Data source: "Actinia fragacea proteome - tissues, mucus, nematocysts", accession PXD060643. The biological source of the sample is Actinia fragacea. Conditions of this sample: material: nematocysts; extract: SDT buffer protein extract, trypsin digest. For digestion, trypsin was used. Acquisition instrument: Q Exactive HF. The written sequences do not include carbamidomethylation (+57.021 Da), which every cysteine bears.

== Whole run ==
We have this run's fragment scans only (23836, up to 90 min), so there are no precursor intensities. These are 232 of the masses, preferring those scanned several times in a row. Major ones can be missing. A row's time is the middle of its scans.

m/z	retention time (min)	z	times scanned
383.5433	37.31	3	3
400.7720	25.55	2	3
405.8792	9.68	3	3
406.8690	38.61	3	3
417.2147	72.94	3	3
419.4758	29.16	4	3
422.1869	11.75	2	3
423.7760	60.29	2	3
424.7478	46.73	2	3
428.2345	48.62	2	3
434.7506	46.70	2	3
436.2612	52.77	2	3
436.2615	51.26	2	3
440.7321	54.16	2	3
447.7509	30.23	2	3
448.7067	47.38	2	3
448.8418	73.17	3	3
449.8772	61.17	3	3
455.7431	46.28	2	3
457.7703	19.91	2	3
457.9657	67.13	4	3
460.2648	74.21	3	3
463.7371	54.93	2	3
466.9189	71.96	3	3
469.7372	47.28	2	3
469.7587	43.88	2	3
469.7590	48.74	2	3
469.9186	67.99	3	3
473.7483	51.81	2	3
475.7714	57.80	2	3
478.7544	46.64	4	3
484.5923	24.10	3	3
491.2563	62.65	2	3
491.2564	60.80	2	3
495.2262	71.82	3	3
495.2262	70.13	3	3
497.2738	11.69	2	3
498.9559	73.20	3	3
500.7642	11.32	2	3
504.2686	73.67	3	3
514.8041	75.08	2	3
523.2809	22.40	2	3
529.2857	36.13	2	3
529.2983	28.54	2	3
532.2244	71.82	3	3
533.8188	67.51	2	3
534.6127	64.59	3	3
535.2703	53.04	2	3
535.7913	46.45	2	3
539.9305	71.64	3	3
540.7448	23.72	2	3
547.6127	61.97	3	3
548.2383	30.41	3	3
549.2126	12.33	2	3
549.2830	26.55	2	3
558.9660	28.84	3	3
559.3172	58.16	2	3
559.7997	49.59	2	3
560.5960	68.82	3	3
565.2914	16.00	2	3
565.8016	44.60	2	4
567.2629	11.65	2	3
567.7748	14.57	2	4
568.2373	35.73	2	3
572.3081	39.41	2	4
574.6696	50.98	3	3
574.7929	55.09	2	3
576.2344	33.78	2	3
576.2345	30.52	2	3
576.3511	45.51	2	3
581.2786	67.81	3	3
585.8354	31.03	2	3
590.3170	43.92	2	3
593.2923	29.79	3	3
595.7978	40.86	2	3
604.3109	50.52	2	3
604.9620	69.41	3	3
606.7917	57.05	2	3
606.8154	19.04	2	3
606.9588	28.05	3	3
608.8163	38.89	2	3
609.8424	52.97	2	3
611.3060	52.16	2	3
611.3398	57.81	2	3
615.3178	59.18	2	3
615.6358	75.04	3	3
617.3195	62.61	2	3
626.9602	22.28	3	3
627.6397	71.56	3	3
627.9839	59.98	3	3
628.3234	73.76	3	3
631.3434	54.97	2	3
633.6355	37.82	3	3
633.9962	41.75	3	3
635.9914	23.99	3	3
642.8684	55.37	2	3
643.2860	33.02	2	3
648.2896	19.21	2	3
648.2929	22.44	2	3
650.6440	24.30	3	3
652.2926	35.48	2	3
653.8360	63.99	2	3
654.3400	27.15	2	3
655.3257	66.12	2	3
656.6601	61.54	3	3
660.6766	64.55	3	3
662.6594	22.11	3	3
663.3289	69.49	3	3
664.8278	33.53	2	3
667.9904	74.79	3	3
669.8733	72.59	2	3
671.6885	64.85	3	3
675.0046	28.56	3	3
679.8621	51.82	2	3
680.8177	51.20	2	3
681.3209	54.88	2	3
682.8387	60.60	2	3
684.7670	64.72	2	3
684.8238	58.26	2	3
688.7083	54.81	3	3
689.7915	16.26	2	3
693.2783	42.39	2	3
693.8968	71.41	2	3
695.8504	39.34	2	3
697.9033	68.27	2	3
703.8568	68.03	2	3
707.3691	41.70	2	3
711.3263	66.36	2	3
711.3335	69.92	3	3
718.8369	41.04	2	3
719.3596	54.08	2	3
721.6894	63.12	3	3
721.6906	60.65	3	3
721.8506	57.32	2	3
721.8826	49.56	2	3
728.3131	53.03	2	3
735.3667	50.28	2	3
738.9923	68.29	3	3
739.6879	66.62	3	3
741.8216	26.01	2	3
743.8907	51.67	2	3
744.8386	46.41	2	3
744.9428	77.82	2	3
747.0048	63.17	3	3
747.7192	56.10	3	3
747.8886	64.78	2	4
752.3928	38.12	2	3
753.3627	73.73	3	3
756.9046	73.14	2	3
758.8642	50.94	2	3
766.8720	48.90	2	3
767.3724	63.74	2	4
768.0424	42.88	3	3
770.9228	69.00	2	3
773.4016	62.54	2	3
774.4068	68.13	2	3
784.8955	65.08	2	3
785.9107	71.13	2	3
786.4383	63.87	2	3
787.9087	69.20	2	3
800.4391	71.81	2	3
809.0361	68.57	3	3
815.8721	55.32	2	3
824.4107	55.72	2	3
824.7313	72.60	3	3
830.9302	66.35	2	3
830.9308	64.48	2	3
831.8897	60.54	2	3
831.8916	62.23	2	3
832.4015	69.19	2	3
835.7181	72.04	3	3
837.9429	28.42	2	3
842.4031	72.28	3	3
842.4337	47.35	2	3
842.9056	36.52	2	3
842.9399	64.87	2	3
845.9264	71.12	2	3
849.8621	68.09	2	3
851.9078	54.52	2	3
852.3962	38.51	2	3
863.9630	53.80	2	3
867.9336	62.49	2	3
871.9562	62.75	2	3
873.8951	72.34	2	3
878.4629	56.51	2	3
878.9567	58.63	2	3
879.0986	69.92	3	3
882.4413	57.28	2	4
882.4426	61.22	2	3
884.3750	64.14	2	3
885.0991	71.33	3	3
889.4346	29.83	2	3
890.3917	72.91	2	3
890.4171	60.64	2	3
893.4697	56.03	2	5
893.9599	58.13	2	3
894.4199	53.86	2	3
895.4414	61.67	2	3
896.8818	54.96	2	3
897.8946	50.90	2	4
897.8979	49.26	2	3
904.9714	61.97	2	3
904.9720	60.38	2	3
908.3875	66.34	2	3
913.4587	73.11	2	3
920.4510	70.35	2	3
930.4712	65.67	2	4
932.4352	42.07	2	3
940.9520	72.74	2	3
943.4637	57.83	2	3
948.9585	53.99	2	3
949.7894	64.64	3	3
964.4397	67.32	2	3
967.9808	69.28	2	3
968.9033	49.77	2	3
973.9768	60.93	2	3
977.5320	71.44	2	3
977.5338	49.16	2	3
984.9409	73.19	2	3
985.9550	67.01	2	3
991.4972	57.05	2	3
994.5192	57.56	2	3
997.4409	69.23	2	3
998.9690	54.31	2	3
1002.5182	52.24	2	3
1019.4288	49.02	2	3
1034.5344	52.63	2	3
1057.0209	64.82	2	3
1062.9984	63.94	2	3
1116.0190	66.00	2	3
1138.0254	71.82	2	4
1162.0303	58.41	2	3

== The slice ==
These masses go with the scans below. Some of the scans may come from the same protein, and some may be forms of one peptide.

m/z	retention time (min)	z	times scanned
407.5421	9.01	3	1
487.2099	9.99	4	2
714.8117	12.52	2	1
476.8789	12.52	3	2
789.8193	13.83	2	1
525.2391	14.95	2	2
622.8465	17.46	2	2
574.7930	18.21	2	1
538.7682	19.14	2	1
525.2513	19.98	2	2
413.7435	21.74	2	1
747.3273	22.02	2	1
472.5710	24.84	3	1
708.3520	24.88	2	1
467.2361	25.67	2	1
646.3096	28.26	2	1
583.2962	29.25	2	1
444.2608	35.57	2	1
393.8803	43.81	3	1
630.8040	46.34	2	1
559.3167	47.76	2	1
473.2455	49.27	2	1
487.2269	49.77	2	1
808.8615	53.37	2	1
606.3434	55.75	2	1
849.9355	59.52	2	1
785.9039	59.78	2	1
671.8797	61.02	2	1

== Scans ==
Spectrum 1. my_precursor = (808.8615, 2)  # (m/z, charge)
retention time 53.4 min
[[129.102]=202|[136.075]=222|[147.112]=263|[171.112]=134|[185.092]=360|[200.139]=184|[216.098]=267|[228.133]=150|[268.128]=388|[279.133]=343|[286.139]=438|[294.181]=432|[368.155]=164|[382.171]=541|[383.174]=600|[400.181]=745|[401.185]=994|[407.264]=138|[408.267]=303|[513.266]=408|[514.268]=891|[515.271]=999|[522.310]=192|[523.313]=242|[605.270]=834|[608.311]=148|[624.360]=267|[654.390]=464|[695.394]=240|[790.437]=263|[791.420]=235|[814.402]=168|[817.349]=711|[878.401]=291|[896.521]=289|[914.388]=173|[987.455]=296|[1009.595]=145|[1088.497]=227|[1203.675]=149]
Annotated peaks: y5 = 605.270 | y7 = 817.349 | y9 = 987.455 | y10 = 1088.497 | b3 = 286.139 | b3-H2O = 268.128
Likeliest peptide: DGLGDATGIPDPDMSR
Posterior probability: 90%

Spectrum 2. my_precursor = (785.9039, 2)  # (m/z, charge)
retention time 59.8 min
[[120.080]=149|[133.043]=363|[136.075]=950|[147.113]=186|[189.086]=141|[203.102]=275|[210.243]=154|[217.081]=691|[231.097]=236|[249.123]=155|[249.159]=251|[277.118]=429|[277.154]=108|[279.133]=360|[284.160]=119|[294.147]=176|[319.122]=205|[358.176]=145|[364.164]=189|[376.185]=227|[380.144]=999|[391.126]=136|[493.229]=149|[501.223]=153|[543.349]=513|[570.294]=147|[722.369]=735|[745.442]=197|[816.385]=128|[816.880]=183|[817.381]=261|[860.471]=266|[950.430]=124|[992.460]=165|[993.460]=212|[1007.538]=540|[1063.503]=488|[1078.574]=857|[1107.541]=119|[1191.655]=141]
Annotated peaks: y1 = 147.113 | y5 = 543.349 | y7 = 745.442 | y8 = 860.471 | y9 = 1007.538 | y10 = 1078.574 | y11 = 1191.655 | b2 = 217.081 | b3 = 380.144 | b4 = 493.229 | a2 = 189.086 | int TT = 203.102 | int YI-CO = 249.159 | int YI = 277.154 | int PSV = 284.160 | immonium F = 120.080 | immonium Y = 136.075
Likeliest peptide: SEYIAFDTTPSVIK
Posterior probability: 99%
Apparently also in the isolation window: TECWGSPNGQEITYNLHGCK [z=3] - b2 = 231.097 | y3 = 364.164 | b3 = 391.126 | y4 = 501.223 | y8 = 992.460

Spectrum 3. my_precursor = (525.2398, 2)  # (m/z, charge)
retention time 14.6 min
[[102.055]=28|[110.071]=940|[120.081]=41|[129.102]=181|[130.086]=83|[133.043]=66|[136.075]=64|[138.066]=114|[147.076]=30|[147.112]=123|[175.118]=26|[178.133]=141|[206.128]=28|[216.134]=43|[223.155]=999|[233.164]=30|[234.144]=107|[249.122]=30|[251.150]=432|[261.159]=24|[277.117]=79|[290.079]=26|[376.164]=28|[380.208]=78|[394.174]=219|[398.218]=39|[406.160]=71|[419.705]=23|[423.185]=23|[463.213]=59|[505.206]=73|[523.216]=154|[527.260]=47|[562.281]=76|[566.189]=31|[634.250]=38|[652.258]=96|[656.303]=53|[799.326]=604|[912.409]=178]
Annotated peaks: y1 = 147.112 | y2 = 234.144 | y3 = 394.174 | y4 = 523.216 | y5 = 652.258 | y6 = 799.326 | y7 = 912.409 | b2 = 251.150 | b3 = 398.218 | b4 = 527.260 | b5 = 656.303 | y1-H2O = 129.102 | y1-NH3 = 130.086 | y2-H2O = 216.134 | y3-H2O = 376.164 | y4-H2O = 505.206 | y5-H2O = 634.250 | b3-H2O = 380.208 | a2 = 223.155 | int IF-CO = 233.164 | int FE-CO = 249.122 | int IF = 261.159 | int FE = 277.117 | int EC = 290.079 | int FEE = 406.160 | int FEEC = 566.189 | immonium E = 102.055 | immonium H = 110.071 | immonium F = 120.081 | immonium C(cam) = 133.043
Likeliest peptide: HIFEECSK
Posterior probability: 99%

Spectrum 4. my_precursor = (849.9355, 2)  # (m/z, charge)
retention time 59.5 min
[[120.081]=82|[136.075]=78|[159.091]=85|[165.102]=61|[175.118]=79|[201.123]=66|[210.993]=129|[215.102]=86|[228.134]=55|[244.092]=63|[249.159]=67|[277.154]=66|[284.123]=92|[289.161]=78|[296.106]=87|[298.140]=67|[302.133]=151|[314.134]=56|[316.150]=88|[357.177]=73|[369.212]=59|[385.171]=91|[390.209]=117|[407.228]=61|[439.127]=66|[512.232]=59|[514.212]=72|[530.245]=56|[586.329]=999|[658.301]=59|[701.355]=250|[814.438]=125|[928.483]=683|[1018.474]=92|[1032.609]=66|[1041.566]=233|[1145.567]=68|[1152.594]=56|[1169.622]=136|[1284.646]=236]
Annotated peaks: y1 = 175.118 | y2 = 289.161 | y3 = 390.209 | y5 = 586.329 | y6 = 701.355 | y7 = 814.438 | y8 = 928.483 | y9 = 1041.566 | y10 = 1169.622 | y11 = 1284.646 | b2 = 215.102 | b3 = 302.133 | b5 = 530.245 | b6 = 658.301 | y10-NH3 = 1152.594 | b3-H2O = 284.123 | b5-H2O = 512.232 | int SL = 201.123 | int IN = 228.134 | int DQ = 244.092 | int DSL-H2O = 298.140 | int DSL = 316.150 | int LDQ = 357.177
Likeliest peptide: VDSLDQINLDPVTNR
Posterior probability: 99%

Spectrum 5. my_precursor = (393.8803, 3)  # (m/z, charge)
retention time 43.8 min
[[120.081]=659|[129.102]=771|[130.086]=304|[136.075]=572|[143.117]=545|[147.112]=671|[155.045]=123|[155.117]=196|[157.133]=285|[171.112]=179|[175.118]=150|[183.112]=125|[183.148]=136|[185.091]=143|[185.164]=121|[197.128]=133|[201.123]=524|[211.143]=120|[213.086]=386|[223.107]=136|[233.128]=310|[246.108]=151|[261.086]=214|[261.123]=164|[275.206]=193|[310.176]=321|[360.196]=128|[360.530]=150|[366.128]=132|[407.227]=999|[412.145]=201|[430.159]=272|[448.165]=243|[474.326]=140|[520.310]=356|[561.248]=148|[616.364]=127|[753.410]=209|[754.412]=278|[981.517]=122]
Annotated peaks: y1 = 147.112 | y2 = 310.176 | y3 = 407.227 | y4 = 520.310 | b3 = 246.108 | b5 = 448.165 | b6 = 561.248 | y1-H2O = 129.102 | y1-NH3 = 130.086 | b5-H2O = 430.159 | immonium Y = 136.075
Likeliest peptide: SGTSDIVLPYK
Posterior probability: 99%

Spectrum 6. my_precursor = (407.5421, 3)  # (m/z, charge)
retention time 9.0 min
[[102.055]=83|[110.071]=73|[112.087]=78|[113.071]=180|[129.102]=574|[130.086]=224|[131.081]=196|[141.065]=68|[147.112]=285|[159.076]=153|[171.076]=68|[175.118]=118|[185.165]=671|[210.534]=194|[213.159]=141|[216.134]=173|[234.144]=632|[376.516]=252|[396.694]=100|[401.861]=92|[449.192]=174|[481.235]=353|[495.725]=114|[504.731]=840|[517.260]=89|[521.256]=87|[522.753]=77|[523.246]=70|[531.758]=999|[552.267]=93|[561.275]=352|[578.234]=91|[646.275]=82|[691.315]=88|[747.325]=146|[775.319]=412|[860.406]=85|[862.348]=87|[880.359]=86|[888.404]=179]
Annotated peaks: y1 = 147.112 | y2 = 234.144 | y5 = 521.256 | y7++ = 396.694 | y9++ = 504.731 | y10++ = 561.275 | b2 = 213.159 | y1-H2O = 129.102 | y1-NH3 = 130.086 | y2-H2O = 216.134 | y9-H2O++ = 495.725 | y10-H2O++ = 552.267 | a2 = 185.165 | prec-NH3+++ = 401.861 | int TG-CO = 131.081 | int TG-H2O = 141.065 | int TG = 159.076 | immonium E = 102.055 | immonium R-NH3 = 112.087
Likeliest peptide: VITDRDTGESK
Posterior probability: 99%

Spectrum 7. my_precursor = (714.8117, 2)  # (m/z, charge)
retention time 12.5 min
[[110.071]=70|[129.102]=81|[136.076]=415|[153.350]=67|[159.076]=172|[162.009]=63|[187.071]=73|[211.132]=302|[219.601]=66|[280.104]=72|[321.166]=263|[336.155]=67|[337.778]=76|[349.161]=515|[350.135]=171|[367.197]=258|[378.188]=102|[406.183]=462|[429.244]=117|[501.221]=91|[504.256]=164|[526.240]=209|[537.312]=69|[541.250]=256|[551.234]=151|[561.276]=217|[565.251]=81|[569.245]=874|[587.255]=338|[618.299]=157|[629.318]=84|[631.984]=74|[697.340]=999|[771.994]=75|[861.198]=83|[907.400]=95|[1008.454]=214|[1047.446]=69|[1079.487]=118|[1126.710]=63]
Annotated peaks: y4 = 501.221 | y5 = 629.318 | y7 = 907.400 | y8 = 1008.454 | y9 = 1079.487 | b2 = 187.071 | b3 = 350.135 | y1-H2O = 129.102 | b9-H2O = 1047.446 | a2 = 159.076 | immonium H = 110.071 | immonium Y = 136.076
Likeliest peptide: DAYATYDKHGCK
Posterior probability: 99%

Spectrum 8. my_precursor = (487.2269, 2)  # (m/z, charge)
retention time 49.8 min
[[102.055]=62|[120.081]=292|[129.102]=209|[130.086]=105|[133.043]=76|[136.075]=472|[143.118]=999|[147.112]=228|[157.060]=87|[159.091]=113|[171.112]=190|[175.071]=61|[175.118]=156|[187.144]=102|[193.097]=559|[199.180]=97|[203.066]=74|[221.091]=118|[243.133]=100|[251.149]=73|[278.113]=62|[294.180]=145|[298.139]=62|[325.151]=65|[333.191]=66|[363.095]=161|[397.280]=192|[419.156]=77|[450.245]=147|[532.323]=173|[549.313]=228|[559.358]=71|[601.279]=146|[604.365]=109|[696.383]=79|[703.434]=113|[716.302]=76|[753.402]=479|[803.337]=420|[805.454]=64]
Annotated peaks: y1 = 147.112 | y2 = 294.180 | y4 = 601.279 | y5 = 716.302 | y6 = 803.337 | b2 = 171.112 | y1-H2O = 129.102 | y1-NH3 = 130.086 | a2 = 143.118 | int SDC = 363.095 | immonium F = 120.081 | immonium C(cam) = 133.043
Likeliest peptide: GLSDCFFK
Posterior probability: 99%

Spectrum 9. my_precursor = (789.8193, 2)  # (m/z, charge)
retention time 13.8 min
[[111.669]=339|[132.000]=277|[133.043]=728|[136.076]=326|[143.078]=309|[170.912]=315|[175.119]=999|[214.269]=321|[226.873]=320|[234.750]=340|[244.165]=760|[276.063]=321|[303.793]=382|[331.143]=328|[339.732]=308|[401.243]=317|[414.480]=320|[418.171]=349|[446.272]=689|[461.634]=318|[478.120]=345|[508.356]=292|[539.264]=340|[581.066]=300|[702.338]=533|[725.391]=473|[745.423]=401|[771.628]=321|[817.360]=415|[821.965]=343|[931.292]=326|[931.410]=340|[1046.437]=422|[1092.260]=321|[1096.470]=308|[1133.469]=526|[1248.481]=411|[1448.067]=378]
Annotated peaks: none made
Likeliest peptide: not identified

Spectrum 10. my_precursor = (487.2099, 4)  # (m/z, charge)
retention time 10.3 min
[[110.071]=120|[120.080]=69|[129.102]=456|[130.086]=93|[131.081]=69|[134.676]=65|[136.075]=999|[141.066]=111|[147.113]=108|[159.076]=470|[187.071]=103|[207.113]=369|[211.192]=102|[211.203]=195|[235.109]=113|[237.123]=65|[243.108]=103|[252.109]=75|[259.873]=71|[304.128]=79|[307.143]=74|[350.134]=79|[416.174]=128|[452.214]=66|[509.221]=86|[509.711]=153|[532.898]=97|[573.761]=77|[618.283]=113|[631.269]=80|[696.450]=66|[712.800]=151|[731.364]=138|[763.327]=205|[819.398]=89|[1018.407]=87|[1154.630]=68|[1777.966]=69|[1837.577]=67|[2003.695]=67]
Relative to scan 7, this peptide measures about 517.20 Da heavier. Shared peaks include that scan's b2 and b3. Shifted by that mass: that scan's y4 to 1018.407 (y8 here).
Annotated peaks: y1 = 147.113 | y2 = 307.143 | y8 = 1018.407 | y8++ = 509.711 | y9++ = 573.761 | y10++ = 631.269 | y11++ = 712.800 | y13+++ = 532.898 | b2 = 187.071 | b3 = 350.134 | b13++ = 763.327 | b13+++ = 509.221 | y1-H2O = 129.102 | y1-NH3 = 130.086 | a2 = 159.076 | int AY-CO = 207.113 | int AY = 235.109 | immonium H = 110.071 | immonium Y = 136.075
Likeliest peptide: DAYATYDKHGCKDNCK
Posterior probability: 99%

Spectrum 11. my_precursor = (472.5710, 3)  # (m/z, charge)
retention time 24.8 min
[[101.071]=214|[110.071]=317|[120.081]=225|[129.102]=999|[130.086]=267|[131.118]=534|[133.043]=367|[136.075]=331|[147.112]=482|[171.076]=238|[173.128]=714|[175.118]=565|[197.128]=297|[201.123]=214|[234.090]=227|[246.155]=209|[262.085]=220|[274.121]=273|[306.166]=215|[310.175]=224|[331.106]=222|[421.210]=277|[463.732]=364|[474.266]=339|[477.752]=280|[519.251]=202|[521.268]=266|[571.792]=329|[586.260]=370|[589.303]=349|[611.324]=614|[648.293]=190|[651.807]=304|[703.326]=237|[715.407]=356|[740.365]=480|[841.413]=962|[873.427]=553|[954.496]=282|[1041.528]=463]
Annotated peaks: y1 = 175.118 | y5 = 589.303 | b5 = 586.260 | immonium Q = 101.071 | immonium H = 110.071 | immonium F = 120.081
Likeliest peptide: HTFEALQNSNVR
Posterior probability: 65%
Other candidates: another sequence or form, 35%

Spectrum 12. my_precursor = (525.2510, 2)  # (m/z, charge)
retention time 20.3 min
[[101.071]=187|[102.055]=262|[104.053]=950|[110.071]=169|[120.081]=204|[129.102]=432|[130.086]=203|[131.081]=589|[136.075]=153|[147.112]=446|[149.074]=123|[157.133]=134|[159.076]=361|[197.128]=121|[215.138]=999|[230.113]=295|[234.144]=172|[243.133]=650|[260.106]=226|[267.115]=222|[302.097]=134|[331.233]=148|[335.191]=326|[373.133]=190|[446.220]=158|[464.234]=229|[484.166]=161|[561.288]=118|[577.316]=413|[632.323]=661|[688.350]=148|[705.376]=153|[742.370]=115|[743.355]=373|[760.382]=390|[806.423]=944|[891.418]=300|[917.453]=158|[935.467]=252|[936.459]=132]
Annotated peaks: y1 = 147.112 | y3 = 331.233 | y5 = 561.288 | y6 = 632.323 | y7 = 760.382 | y8 = 891.418 | b2 = 159.076 | y1-H2O = 129.102 | y1-NH3 = 130.086 | y7-H2O = 742.370 | y7-NH3 = 743.355 | a2 = 131.081 | int ADD = 302.097 | int ADDA = 373.133 | immonium Q = 101.071 | immonium M = 104.053
Likeliest peptide: SAMQADDAIK
Posterior probability: 99%
Apparently also in the isolation window: LETQLETSK [z=2] - y2 = 234.144 | b2 = 243.133 | y3 = 335.191 | y4 = 464.234 | y5 = 577.316 | y6 = 705.376 | y7 = 806.423 | y8 = 935.467

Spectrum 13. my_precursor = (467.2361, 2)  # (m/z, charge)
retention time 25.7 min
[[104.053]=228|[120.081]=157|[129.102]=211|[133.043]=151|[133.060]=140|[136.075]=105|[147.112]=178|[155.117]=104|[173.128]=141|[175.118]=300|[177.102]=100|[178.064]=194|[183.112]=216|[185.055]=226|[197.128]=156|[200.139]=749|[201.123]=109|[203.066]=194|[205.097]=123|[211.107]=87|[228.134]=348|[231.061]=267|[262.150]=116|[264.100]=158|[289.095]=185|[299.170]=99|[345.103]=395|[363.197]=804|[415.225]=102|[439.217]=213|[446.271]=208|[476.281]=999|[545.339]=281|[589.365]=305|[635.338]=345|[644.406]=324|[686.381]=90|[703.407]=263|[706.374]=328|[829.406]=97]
Annotated peaks: y1 = 175.118 | y2 = 262.150 | y3 = 363.197 | y4 = 476.281 | y5 = 589.365 | y6 = 703.407 | b2 = 231.061 | b3 = 345.103 | y6-NH3 = 686.381 | a2 = 203.066
Likeliest peptide: DDNLITSR
Posterior probability: 99%
Apparently also in the isolation window: NLAPVYEK [z=2] - y1 = 147.112 | b2 = 228.134 | b3 = 299.170 | y3 = 439.217 | y5 = 635.338 | y6 = 706.374

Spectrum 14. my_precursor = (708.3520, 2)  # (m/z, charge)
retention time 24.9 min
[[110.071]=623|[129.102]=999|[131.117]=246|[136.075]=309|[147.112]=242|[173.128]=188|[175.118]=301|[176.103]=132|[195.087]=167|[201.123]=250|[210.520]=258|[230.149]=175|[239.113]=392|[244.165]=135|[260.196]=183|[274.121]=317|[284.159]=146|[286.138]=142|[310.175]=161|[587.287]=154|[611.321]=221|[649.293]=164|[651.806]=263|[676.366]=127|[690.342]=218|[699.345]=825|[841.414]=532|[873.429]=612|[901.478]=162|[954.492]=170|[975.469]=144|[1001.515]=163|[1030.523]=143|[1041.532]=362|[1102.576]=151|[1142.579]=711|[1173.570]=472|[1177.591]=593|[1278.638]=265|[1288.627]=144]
Annotated peaks: y1 = 175.118 | y8 = 901.478 | y9 = 1030.523 | y10 = 1177.591 | y11 = 1278.638 | b2 = 239.113 | b6 = 699.345 | immonium H = 110.071
Likeliest peptide: HTFEALQNSNVR
Posterior probability: 99%

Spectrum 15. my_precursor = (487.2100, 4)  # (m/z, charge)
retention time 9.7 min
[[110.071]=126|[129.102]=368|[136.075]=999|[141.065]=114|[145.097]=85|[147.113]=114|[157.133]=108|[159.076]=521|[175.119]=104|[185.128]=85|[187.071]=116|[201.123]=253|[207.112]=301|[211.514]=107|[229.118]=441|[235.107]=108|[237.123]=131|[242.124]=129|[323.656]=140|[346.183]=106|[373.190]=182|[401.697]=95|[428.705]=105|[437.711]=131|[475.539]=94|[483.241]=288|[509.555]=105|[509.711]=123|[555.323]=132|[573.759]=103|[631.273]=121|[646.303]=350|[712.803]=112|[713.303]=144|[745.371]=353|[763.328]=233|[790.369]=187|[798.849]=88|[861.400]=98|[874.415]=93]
The same precursor as scan 10. Recurring here: that scan's b2, b13++, y1, y8++, y9++, y10++ and y11++.
Annotated peaks: y1 = 147.113 | y8++ = 509.711 | y9++ = 573.759 | y10++ = 631.273 | y11++ = 712.803 | y11+++ = 475.539 | y13++ = 798.849 | b2 = 187.071 | b13++ = 763.328 | y1-H2O = 129.102 | y5-H2O = 646.303 | y5-H2O++ = 323.656 | a2 = 159.076 | int AY-CO = 207.112 | int AY = 235.107 | immonium H = 110.071 | immonium Y = 136.075 | y11++ isotope = 713.303
Likeliest peptide: DAYATYDKHGCKDNCK
Posterior probability: 99%

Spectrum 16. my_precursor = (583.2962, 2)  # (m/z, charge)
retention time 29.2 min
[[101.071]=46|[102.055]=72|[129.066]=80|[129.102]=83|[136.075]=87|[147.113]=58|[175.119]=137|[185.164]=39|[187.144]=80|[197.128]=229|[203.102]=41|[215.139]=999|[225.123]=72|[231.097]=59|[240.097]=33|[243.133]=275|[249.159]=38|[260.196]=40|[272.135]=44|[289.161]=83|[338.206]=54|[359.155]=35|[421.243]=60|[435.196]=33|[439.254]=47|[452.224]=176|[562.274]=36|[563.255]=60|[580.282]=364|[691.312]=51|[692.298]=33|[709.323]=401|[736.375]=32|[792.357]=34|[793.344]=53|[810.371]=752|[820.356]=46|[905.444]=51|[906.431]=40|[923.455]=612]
Annotated peaks: y1 = 175.119 | y2 = 289.161 | y3 = 452.224 | y4 = 580.282 | y5 = 709.323 | y6 = 810.371 | y7 = 923.455 | b2 = 243.133 | y2-NH3 = 272.135 | y3-NH3 = 435.196 | y4-H2O = 562.274 | y4-NH3 = 563.255 | y5-H2O = 691.312 | y5-NH3 = 692.298 | y6-H2O = 792.357 | y6-NH3 = 793.344 | y7-H2O = 905.444 | y7-NH3 = 906.431 | b2-H2O = 225.123 | b3-H2O = 338.206 | b4-H2O = 439.254 | a1 = 102.055 | a2 = 215.139 | int TE-CO = 203.102 | int TE = 231.097 | int TEQ = 359.155 | immonium Q = 101.071 | immonium Y = 136.075
Likeliest peptide: EILTEQYNR
Posterior probability: 99%

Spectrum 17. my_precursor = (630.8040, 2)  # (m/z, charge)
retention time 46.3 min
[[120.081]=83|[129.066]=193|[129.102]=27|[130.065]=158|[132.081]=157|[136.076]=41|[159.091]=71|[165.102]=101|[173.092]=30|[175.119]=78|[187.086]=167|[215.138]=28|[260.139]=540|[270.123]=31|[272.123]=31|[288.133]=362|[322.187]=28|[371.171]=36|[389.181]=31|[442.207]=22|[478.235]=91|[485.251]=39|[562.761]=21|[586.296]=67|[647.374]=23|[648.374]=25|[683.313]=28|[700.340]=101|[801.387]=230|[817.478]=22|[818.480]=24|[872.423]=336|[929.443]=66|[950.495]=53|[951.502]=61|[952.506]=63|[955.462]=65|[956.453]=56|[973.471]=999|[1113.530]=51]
Annotated peaks: y1 = 175.119 | y2 = 322.187 | y3 = 485.251 | y4 = 586.296 | y5 = 700.340 | y6 = 801.387 | y7 = 872.423 | y8 = 973.471 | b2 = 288.133 | b3 = 389.181 | y5-NH3 = 683.313 | y8-H2O = 955.462 | y8-NH3 = 956.453 | y8-H2O++ = 478.235 | b2-H2O = 270.123 | b3-H2O = 371.171 | b4-H2O = 442.207 | a2 = 260.139 | int TA = 173.092 | immonium F = 120.081 | immonium Y = 136.076 | immonium W = 159.091
Likeliest peptide: TWTATNTYFR
Posterior probability: 99%

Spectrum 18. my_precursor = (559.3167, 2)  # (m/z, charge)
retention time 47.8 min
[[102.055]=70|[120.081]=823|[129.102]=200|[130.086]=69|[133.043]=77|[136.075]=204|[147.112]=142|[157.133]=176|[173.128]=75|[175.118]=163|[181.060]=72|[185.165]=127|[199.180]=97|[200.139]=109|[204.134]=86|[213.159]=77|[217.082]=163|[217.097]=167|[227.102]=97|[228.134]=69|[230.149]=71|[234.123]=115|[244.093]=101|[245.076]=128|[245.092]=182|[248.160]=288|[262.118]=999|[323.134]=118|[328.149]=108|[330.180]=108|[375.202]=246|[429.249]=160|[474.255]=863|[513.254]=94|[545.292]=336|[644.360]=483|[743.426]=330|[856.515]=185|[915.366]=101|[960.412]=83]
Annotated peaks: y1 = 147.112 | y2 = 248.160 | y4 = 474.255 | y5 = 545.292 | y6 = 644.360 | y7 = 743.426 | y8 = 856.515 | b2 = 262.118 | b3 = 375.202 | y1-H2O = 129.102 | y1-NH3 = 130.086 | y2-H2O = 230.149 | b2-NH3 = 245.092 | a2 = 234.123 | int LV-CO = 185.165 | int NL-CO = 200.139 | int LV = 213.159 | int PE = 227.102 | int NL = 228.134 | int PET = 328.149 | immonium E = 102.055 | immonium F = 120.081
Likeliest peptide: FNLVVAPETK
Posterior probability: 75%
Other candidates: another sequence or form, 25%

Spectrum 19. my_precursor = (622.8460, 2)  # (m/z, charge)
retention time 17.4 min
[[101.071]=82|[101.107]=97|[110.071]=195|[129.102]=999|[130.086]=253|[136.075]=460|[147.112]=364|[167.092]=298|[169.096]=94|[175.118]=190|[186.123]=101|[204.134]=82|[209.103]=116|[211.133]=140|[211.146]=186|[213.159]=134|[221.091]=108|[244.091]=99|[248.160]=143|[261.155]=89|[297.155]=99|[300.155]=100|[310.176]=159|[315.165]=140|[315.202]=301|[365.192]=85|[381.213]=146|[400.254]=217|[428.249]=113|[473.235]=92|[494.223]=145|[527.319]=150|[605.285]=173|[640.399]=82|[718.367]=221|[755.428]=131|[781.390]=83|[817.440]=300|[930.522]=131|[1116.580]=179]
Annotated peaks: y1 = 147.112 | y2 = 248.160 | y5 = 605.285 | y6 = 718.367 | y7 = 817.440 | y8 = 930.522 | y10 = 1116.580 | b2 = 186.123 | b3 = 315.165 | b4 = 428.249 | b5 = 527.319 | b6 = 640.399 | b7 = 755.428 | y1-H2O = 129.102 | y1-NH3 = 130.086 | y4-NH3 = 473.235 | b2-NH3 = 169.096 | b3-H2O = 297.155 | a1 = 101.107 | a4 = 400.254 | int GEI = 300.155 | immonium Q = 101.071
Likeliest peptide: KGEIVIDQNTK
Posterior probability: 99%

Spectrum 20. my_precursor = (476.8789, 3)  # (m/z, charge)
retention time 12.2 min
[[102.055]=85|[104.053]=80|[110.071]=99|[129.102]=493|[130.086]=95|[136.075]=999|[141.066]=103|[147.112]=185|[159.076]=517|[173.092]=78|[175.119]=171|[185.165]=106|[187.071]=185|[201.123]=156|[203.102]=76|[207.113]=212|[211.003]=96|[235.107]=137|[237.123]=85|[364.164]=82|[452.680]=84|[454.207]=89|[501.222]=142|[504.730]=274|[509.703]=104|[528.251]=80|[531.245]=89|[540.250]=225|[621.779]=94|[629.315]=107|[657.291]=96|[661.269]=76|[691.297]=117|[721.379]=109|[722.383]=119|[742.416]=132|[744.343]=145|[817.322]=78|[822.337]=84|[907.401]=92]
The same neutral mass as scan 7, at another charge and at about the same time. The peaks in common include scan 7's b2, y4, y5 and y7.
Annotated peaks: y1 = 147.112 | y3 = 364.164 | y4 = 501.222 | y5 = 629.315 | y6 = 744.343 | y7 = 907.401 | y7++ = 454.207 | y8++ = 504.730 | y9++ = 540.250 | y10++ = 621.779 | b2 = 187.071 | y1-H2O = 129.102 | y1-NH3 = 130.086 | y9-H2O++ = 531.245 | a2 = 159.076 | int AT = 173.092 | int AY-CO = 207.113 | int AY = 235.107 | immonium H = 110.071 | immonium Y = 136.075
Likeliest peptide: DAYATYDKHGCK
Posterior probability: 99%

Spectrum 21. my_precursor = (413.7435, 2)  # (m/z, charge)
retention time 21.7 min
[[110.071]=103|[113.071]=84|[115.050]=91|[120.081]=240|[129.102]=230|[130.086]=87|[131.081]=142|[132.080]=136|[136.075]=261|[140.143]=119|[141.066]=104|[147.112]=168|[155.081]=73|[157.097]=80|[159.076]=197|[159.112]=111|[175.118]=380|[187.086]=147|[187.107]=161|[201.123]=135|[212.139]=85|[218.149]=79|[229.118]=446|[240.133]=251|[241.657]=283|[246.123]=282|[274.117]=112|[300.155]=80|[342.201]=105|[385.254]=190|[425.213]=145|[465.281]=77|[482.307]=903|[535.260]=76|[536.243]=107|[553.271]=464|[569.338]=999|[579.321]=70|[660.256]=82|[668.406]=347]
Annotated peaks: y1 = 175.118 | y3 = 385.254 | y4 = 482.307 | y4++ = 241.657 | y5 = 569.338 | y6 = 668.406 | b2 = 159.076 | y4-NH3 = 465.281 | b2-H2O = 141.066 | b3-H2O = 240.133 | a2 = 131.081 | int VS-CO = 159.112 | int VS = 187.107 | int TV = 201.123
Likeliest peptide: GTVSPPLR
Posterior probability: 99%

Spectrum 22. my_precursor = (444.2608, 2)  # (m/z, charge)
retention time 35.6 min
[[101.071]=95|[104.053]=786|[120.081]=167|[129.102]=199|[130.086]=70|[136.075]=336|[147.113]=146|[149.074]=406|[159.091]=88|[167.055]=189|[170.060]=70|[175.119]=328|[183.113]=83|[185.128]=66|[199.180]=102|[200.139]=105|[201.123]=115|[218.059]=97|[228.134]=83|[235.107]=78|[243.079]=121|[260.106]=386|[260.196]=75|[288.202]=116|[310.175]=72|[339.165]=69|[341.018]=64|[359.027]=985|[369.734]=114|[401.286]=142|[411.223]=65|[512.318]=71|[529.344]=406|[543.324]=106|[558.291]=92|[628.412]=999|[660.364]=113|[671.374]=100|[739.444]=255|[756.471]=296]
Annotated peaks: y1 = 175.119 | y2 = 288.202 | y3 = 401.286 | y4 = 529.344 | y5 = 628.412 | y6 = 756.471 | b2 = 260.106 | y4-NH3 = 512.318 | y6-NH3 = 739.444 | b2-NH3 = 243.079 | int QV-CO = 200.139 | int QV = 228.134 | immonium Q = 101.071 | immonium M = 104.053
Likeliest peptide: MQVQIIR
Posterior probability: 99%

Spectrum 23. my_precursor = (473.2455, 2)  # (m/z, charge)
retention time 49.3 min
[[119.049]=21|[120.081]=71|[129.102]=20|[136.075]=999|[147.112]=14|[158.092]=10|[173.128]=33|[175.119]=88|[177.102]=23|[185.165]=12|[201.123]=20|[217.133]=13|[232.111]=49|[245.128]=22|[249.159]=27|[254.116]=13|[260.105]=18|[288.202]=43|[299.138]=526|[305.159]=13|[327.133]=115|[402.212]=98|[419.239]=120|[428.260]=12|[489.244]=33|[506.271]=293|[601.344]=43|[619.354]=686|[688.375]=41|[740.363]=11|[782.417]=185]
Annotated peaks: y1 = 175.119 | y3 = 419.239 | y4 = 506.271 | y5 = 619.354 | y6 = 782.417 | b2 = 327.133 | y1-NH3 = 158.092 | y2-NH3 = 305.159 | y3-NH3 = 402.212 | y4-NH3 = 489.244 | y4-NH3++ = 245.128 | y5-H2O = 601.344 | a2 = 299.138 | int LS-CO = 173.128 | int LS = 201.123 | immonium F = 120.081 | immonium Y = 136.075
Likeliest peptide: YYLSPFR
Posterior probability: 99%

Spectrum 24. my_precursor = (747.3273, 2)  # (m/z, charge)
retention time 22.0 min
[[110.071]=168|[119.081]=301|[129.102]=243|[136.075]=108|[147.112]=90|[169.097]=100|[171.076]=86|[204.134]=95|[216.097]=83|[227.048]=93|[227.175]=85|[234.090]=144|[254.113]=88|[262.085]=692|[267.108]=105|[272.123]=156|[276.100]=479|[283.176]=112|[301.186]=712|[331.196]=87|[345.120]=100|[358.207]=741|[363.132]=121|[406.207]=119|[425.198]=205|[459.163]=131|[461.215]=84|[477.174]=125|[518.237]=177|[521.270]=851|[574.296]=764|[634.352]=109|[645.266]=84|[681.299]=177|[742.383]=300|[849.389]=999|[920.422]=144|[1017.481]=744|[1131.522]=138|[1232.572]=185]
Annotated peaks: y2 = 276.100 | y4 = 461.215 | y5 = 518.237 | y10 = 1017.481 | y11 = 1131.522 | y12 = 1232.572 | b2 = 262.085 | b3 = 363.132 | b4 = 477.174 | b3-H2O = 345.120 | b4-H2O = 459.163 | a2 = 234.090 | int GKP = 283.176 | int NPPP = 406.207 | immonium H = 110.071
Likeliest peptide: TCTNPPPAHGGKPC
Posterior probability: 85%
Other candidates: another sequence or form, 15%

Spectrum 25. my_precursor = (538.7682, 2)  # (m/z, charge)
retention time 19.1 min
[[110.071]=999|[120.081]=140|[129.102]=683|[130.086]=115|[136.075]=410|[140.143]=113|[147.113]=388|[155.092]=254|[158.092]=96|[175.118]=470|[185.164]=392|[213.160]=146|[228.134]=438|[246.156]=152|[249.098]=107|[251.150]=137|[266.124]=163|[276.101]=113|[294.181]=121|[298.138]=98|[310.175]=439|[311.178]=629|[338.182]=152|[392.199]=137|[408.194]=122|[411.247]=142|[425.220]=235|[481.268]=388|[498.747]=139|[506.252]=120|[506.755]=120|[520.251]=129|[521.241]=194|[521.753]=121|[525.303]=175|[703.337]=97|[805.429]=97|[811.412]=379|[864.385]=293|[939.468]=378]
Annotated peaks: none made
Likeliest peptide: no reliable match

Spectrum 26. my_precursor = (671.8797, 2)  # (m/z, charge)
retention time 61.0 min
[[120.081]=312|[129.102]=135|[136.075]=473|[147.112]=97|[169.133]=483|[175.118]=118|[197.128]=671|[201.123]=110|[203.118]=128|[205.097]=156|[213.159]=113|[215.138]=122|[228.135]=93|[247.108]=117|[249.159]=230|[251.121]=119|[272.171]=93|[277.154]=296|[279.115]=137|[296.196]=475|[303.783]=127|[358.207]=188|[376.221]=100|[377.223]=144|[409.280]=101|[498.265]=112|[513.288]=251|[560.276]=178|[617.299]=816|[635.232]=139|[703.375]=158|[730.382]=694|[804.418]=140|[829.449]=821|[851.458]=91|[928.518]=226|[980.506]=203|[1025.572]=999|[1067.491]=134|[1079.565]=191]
Annotated peaks: y1 = 175.118 | y2 = 272.171 | y5 = 560.276 | y6 = 617.299 | y7 = 730.382 | y8 = 829.449 | y9 = 928.518 | y10 = 1025.572 | y10++ = 513.288 | b2 = 205.097 | int PV-CO = 169.133 | int PV = 197.128 | int VL = 213.159 | int PVV = 296.196 | int IPVV = 409.280 | immonium F = 120.081
Likeliest peptide: FGIPVVLGSSNPR
Posterior probability: 99%

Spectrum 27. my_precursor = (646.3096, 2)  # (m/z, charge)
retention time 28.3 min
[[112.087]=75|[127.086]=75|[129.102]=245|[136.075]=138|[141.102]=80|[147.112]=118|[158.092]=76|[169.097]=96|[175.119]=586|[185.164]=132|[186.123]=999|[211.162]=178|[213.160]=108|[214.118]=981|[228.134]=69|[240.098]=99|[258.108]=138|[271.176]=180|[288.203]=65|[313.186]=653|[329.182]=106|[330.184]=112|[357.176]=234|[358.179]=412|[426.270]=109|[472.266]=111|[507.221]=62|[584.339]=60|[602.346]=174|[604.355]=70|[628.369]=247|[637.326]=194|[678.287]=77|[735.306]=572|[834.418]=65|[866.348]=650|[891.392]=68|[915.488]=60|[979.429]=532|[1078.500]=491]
Annotated peaks: y1 = 147.112 | y4 = 507.221 | y6 = 678.287 | y7 = 735.306 | y8 = 866.348 | y9 = 979.429 | y10 = 1078.500 | b2 = 214.118 | b3 = 313.186 | b4 = 426.270 | y1-H2O = 129.102 | y3-H2O = 329.182 | a2 = 186.123 | int VI-CO = 185.164 | int VI = 213.160
Likeliest peptide: NVVIMGGNCEAK
Posterior probability: 99%

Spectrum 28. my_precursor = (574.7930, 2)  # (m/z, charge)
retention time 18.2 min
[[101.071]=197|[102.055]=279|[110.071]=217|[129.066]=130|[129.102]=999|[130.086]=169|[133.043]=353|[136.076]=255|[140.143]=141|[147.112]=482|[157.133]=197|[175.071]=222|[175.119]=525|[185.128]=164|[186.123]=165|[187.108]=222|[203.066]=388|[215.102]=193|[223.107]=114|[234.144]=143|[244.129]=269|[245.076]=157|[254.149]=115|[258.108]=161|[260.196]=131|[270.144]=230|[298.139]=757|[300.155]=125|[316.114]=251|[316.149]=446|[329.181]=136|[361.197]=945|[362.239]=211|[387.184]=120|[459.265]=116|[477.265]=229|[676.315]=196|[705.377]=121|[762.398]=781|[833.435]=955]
Annotated peaks: y1 = 147.112 | y2 = 234.144 | y3 = 362.239 | y4 = 477.265 | y6 = 705.377 | y7 = 762.398 | y8 = 833.435 | b2 = 203.066 | b3 = 316.149 | b4 = 387.184 | y1-H2O = 129.102 | y1-NH3 = 130.086 | b3-H2O = 298.139 | a2 = 175.071 | int AG-CO = 101.071 | int AG = 129.066 | int LA-CO = 157.133 | int LA = 185.128 | int VD-CO = 187.108 | int VD = 215.102 | int DK = 244.129 | int AGE = 258.108 | int SLAG = 329.181 | immonium E = 102.055
Likeliest peptide: DSLAGEVDKSK
Posterior probability: 99%

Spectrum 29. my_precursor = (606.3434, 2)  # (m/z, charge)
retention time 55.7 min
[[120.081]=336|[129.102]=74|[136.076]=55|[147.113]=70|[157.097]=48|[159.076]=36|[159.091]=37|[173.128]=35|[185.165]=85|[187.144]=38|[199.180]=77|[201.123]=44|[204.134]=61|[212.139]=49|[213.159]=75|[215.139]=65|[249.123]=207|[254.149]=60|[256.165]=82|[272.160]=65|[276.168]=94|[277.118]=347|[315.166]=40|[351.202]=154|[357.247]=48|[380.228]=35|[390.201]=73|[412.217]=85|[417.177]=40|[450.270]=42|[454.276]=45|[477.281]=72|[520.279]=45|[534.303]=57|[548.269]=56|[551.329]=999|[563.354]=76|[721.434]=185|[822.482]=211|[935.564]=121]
Annotated peaks: none made
Likeliest peptide: unassigned

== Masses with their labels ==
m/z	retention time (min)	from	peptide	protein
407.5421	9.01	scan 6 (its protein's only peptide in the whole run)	VITDRDTGESK	Serine/arginine-rich splicing factor 2 (A0A6P8I620) (rests on one peptide)
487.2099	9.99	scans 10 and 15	DAYATYDKHGCKDNCK	von Willebrand factor A domain-containing protein 7-like (A0A6P8IX66)
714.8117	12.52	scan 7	DAYATYDKHGCK	von Willebrand factor A domain-containing protein 7-like (A0A6P8IX66)
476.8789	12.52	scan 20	DAYATYDKHGCK	von Willebrand factor A domain-containing protein 7-like (A0A6P8IX66)
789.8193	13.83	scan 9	no label	-
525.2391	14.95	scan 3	HIFEECSK	von Willebrand factor A domain-containing protein 7-like (A0A6P8IX66)
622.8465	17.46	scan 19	KGEIVIDQNTK	Switch-associated protein 70-like (A0A6P8IQN5)
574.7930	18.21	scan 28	DSLAGEVDKSK	Switch-associated protein 70-like (A0A6P8IQN5)
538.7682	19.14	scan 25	no label	-
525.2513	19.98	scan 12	SAMQADDAIK	Mitochondrial substrate carrier family protein G-like (A0A6P8HZ26)
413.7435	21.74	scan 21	GTVSPPLR	Uncharacterized protein LOC116290833 (A0A6P8HMD4)
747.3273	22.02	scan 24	TCTNPPPAHGGKPC	von Willebrand factor A domain-containing protein 7-like (A0A6P8IX66)
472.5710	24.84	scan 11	HTFEALQNSNVR (uncertain)	Switch-associated protein 70-like (A0A6P8IQN5), if the peptide is right
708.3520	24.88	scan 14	HTFEALQNSNVR	Switch-associated protein 70-like (A0A6P8IQN5)
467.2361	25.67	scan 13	DDNLITSR	Protein/nucleic acid deglycase DJ-1-like (A0A6P8J3W3)
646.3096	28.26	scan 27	NVVIMGGNCEAK	Inosine-uridine preferring nucleoside hydrolase-like (A0A6P8ISL4)
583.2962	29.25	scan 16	EILTEQYNR	Protein/nucleic acid deglycase DJ-1-like (A0A6P8J3W3)
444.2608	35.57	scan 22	MQVQIIR	Mitochondrial substrate carrier family protein G-like (A0A6P8HZ26)
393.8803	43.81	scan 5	SGTSDIVLPYK	DELTA-actitoxin-Aeq1c (A0A6P8H2W4)
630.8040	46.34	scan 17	TWTATNTYFR	DELTA-actitoxin-Aeq1c (A0A6P8H2W4)
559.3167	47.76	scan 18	FNLVVAPETK (uncertain)	-
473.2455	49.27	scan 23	YYLSPFR	DELTA-actitoxin-Aeq1c (A0A6P8H2W4)
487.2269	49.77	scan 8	GLSDCFFK	Mitochondrial substrate carrier family protein G-like (A0A6P8HZ26)
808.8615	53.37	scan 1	DGLGDATGIPDPDMSR	Inosine-uridine preferring nucleoside hydrolase-like (A0A6P8ISL4)
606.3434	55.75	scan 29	no label	-
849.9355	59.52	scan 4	VDSLDQINLDPVTNR	Uncharacterized protein LOC116290833 (A0A6P8HMD4)
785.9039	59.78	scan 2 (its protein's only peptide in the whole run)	SEYIAFDTTPSVIK	Uncharacterized protein LOC116296574 isoform X2 (A0A6P8I647) (rests on one peptide)
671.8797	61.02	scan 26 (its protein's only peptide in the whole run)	FGIPVVLGSSNPR	Metalloreductase STEAP2-like (A0A6P8I5N0) (rests on one peptide)

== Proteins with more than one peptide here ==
- Scans 1 and 27: 2 peptides of Inosine-uridine preferring nucleoside hydrolase-like (LOC116304388, A0A6P8ISL4, Actinia tenebrosa). These scans cover residues 87-102 and 150-161 of its 317 residues.
- Scans 3, 7, 10, 15, 20 and 24: 4 peptides of von Willebrand factor A domain-containing protein 7-like (LOC116305892, A0A6P8IX66, Actinia tenebrosa). These scans cover residues 52-59, 82-97 and 196-209 of its 835 residues.
- Scans 4 and 21: 2 peptides of Uncharacterized protein LOC116290833 (LOC116290833, A0A6P8HMD4, Actinia tenebrosa). These scans cover residues 545-559 and 739-746 of its 769 residues.
- Scans 5, 17 and 23: 3 peptides of DELTA-actitoxin-Aeq1c (LOC116288142, A0A6P8H2W4, Actinia tenebrosa). These scans cover residues 79-99 and 173-179 of its 214 residues.
- Scans 8, 12 and 22: 3 peptides of Mitochondrial substrate carrier family protein G-like (LOC116294398, A0A6P8HZ26, Actinia tenebrosa). These scans cover residues 67-74, 152-158 and 253-262 of its 318 residues.
- Scans 13 and 16: 2 peptides of Protein/nucleic acid deglycase DJ-1-like (LOC116308103, A0A6P8J3W3, Actinia tenebrosa). These scans cover residues 92-100 and 148-155 of its 188 residues.
- Scans 14, 19 and 28: 3 peptides of Switch-associated protein 70-like (LOC116303334, A0A6P8IQN5, Actinia tenebrosa). These scans cover residues 26-48 and 262-272 of its 848 residues. Scan 11 may belong here too.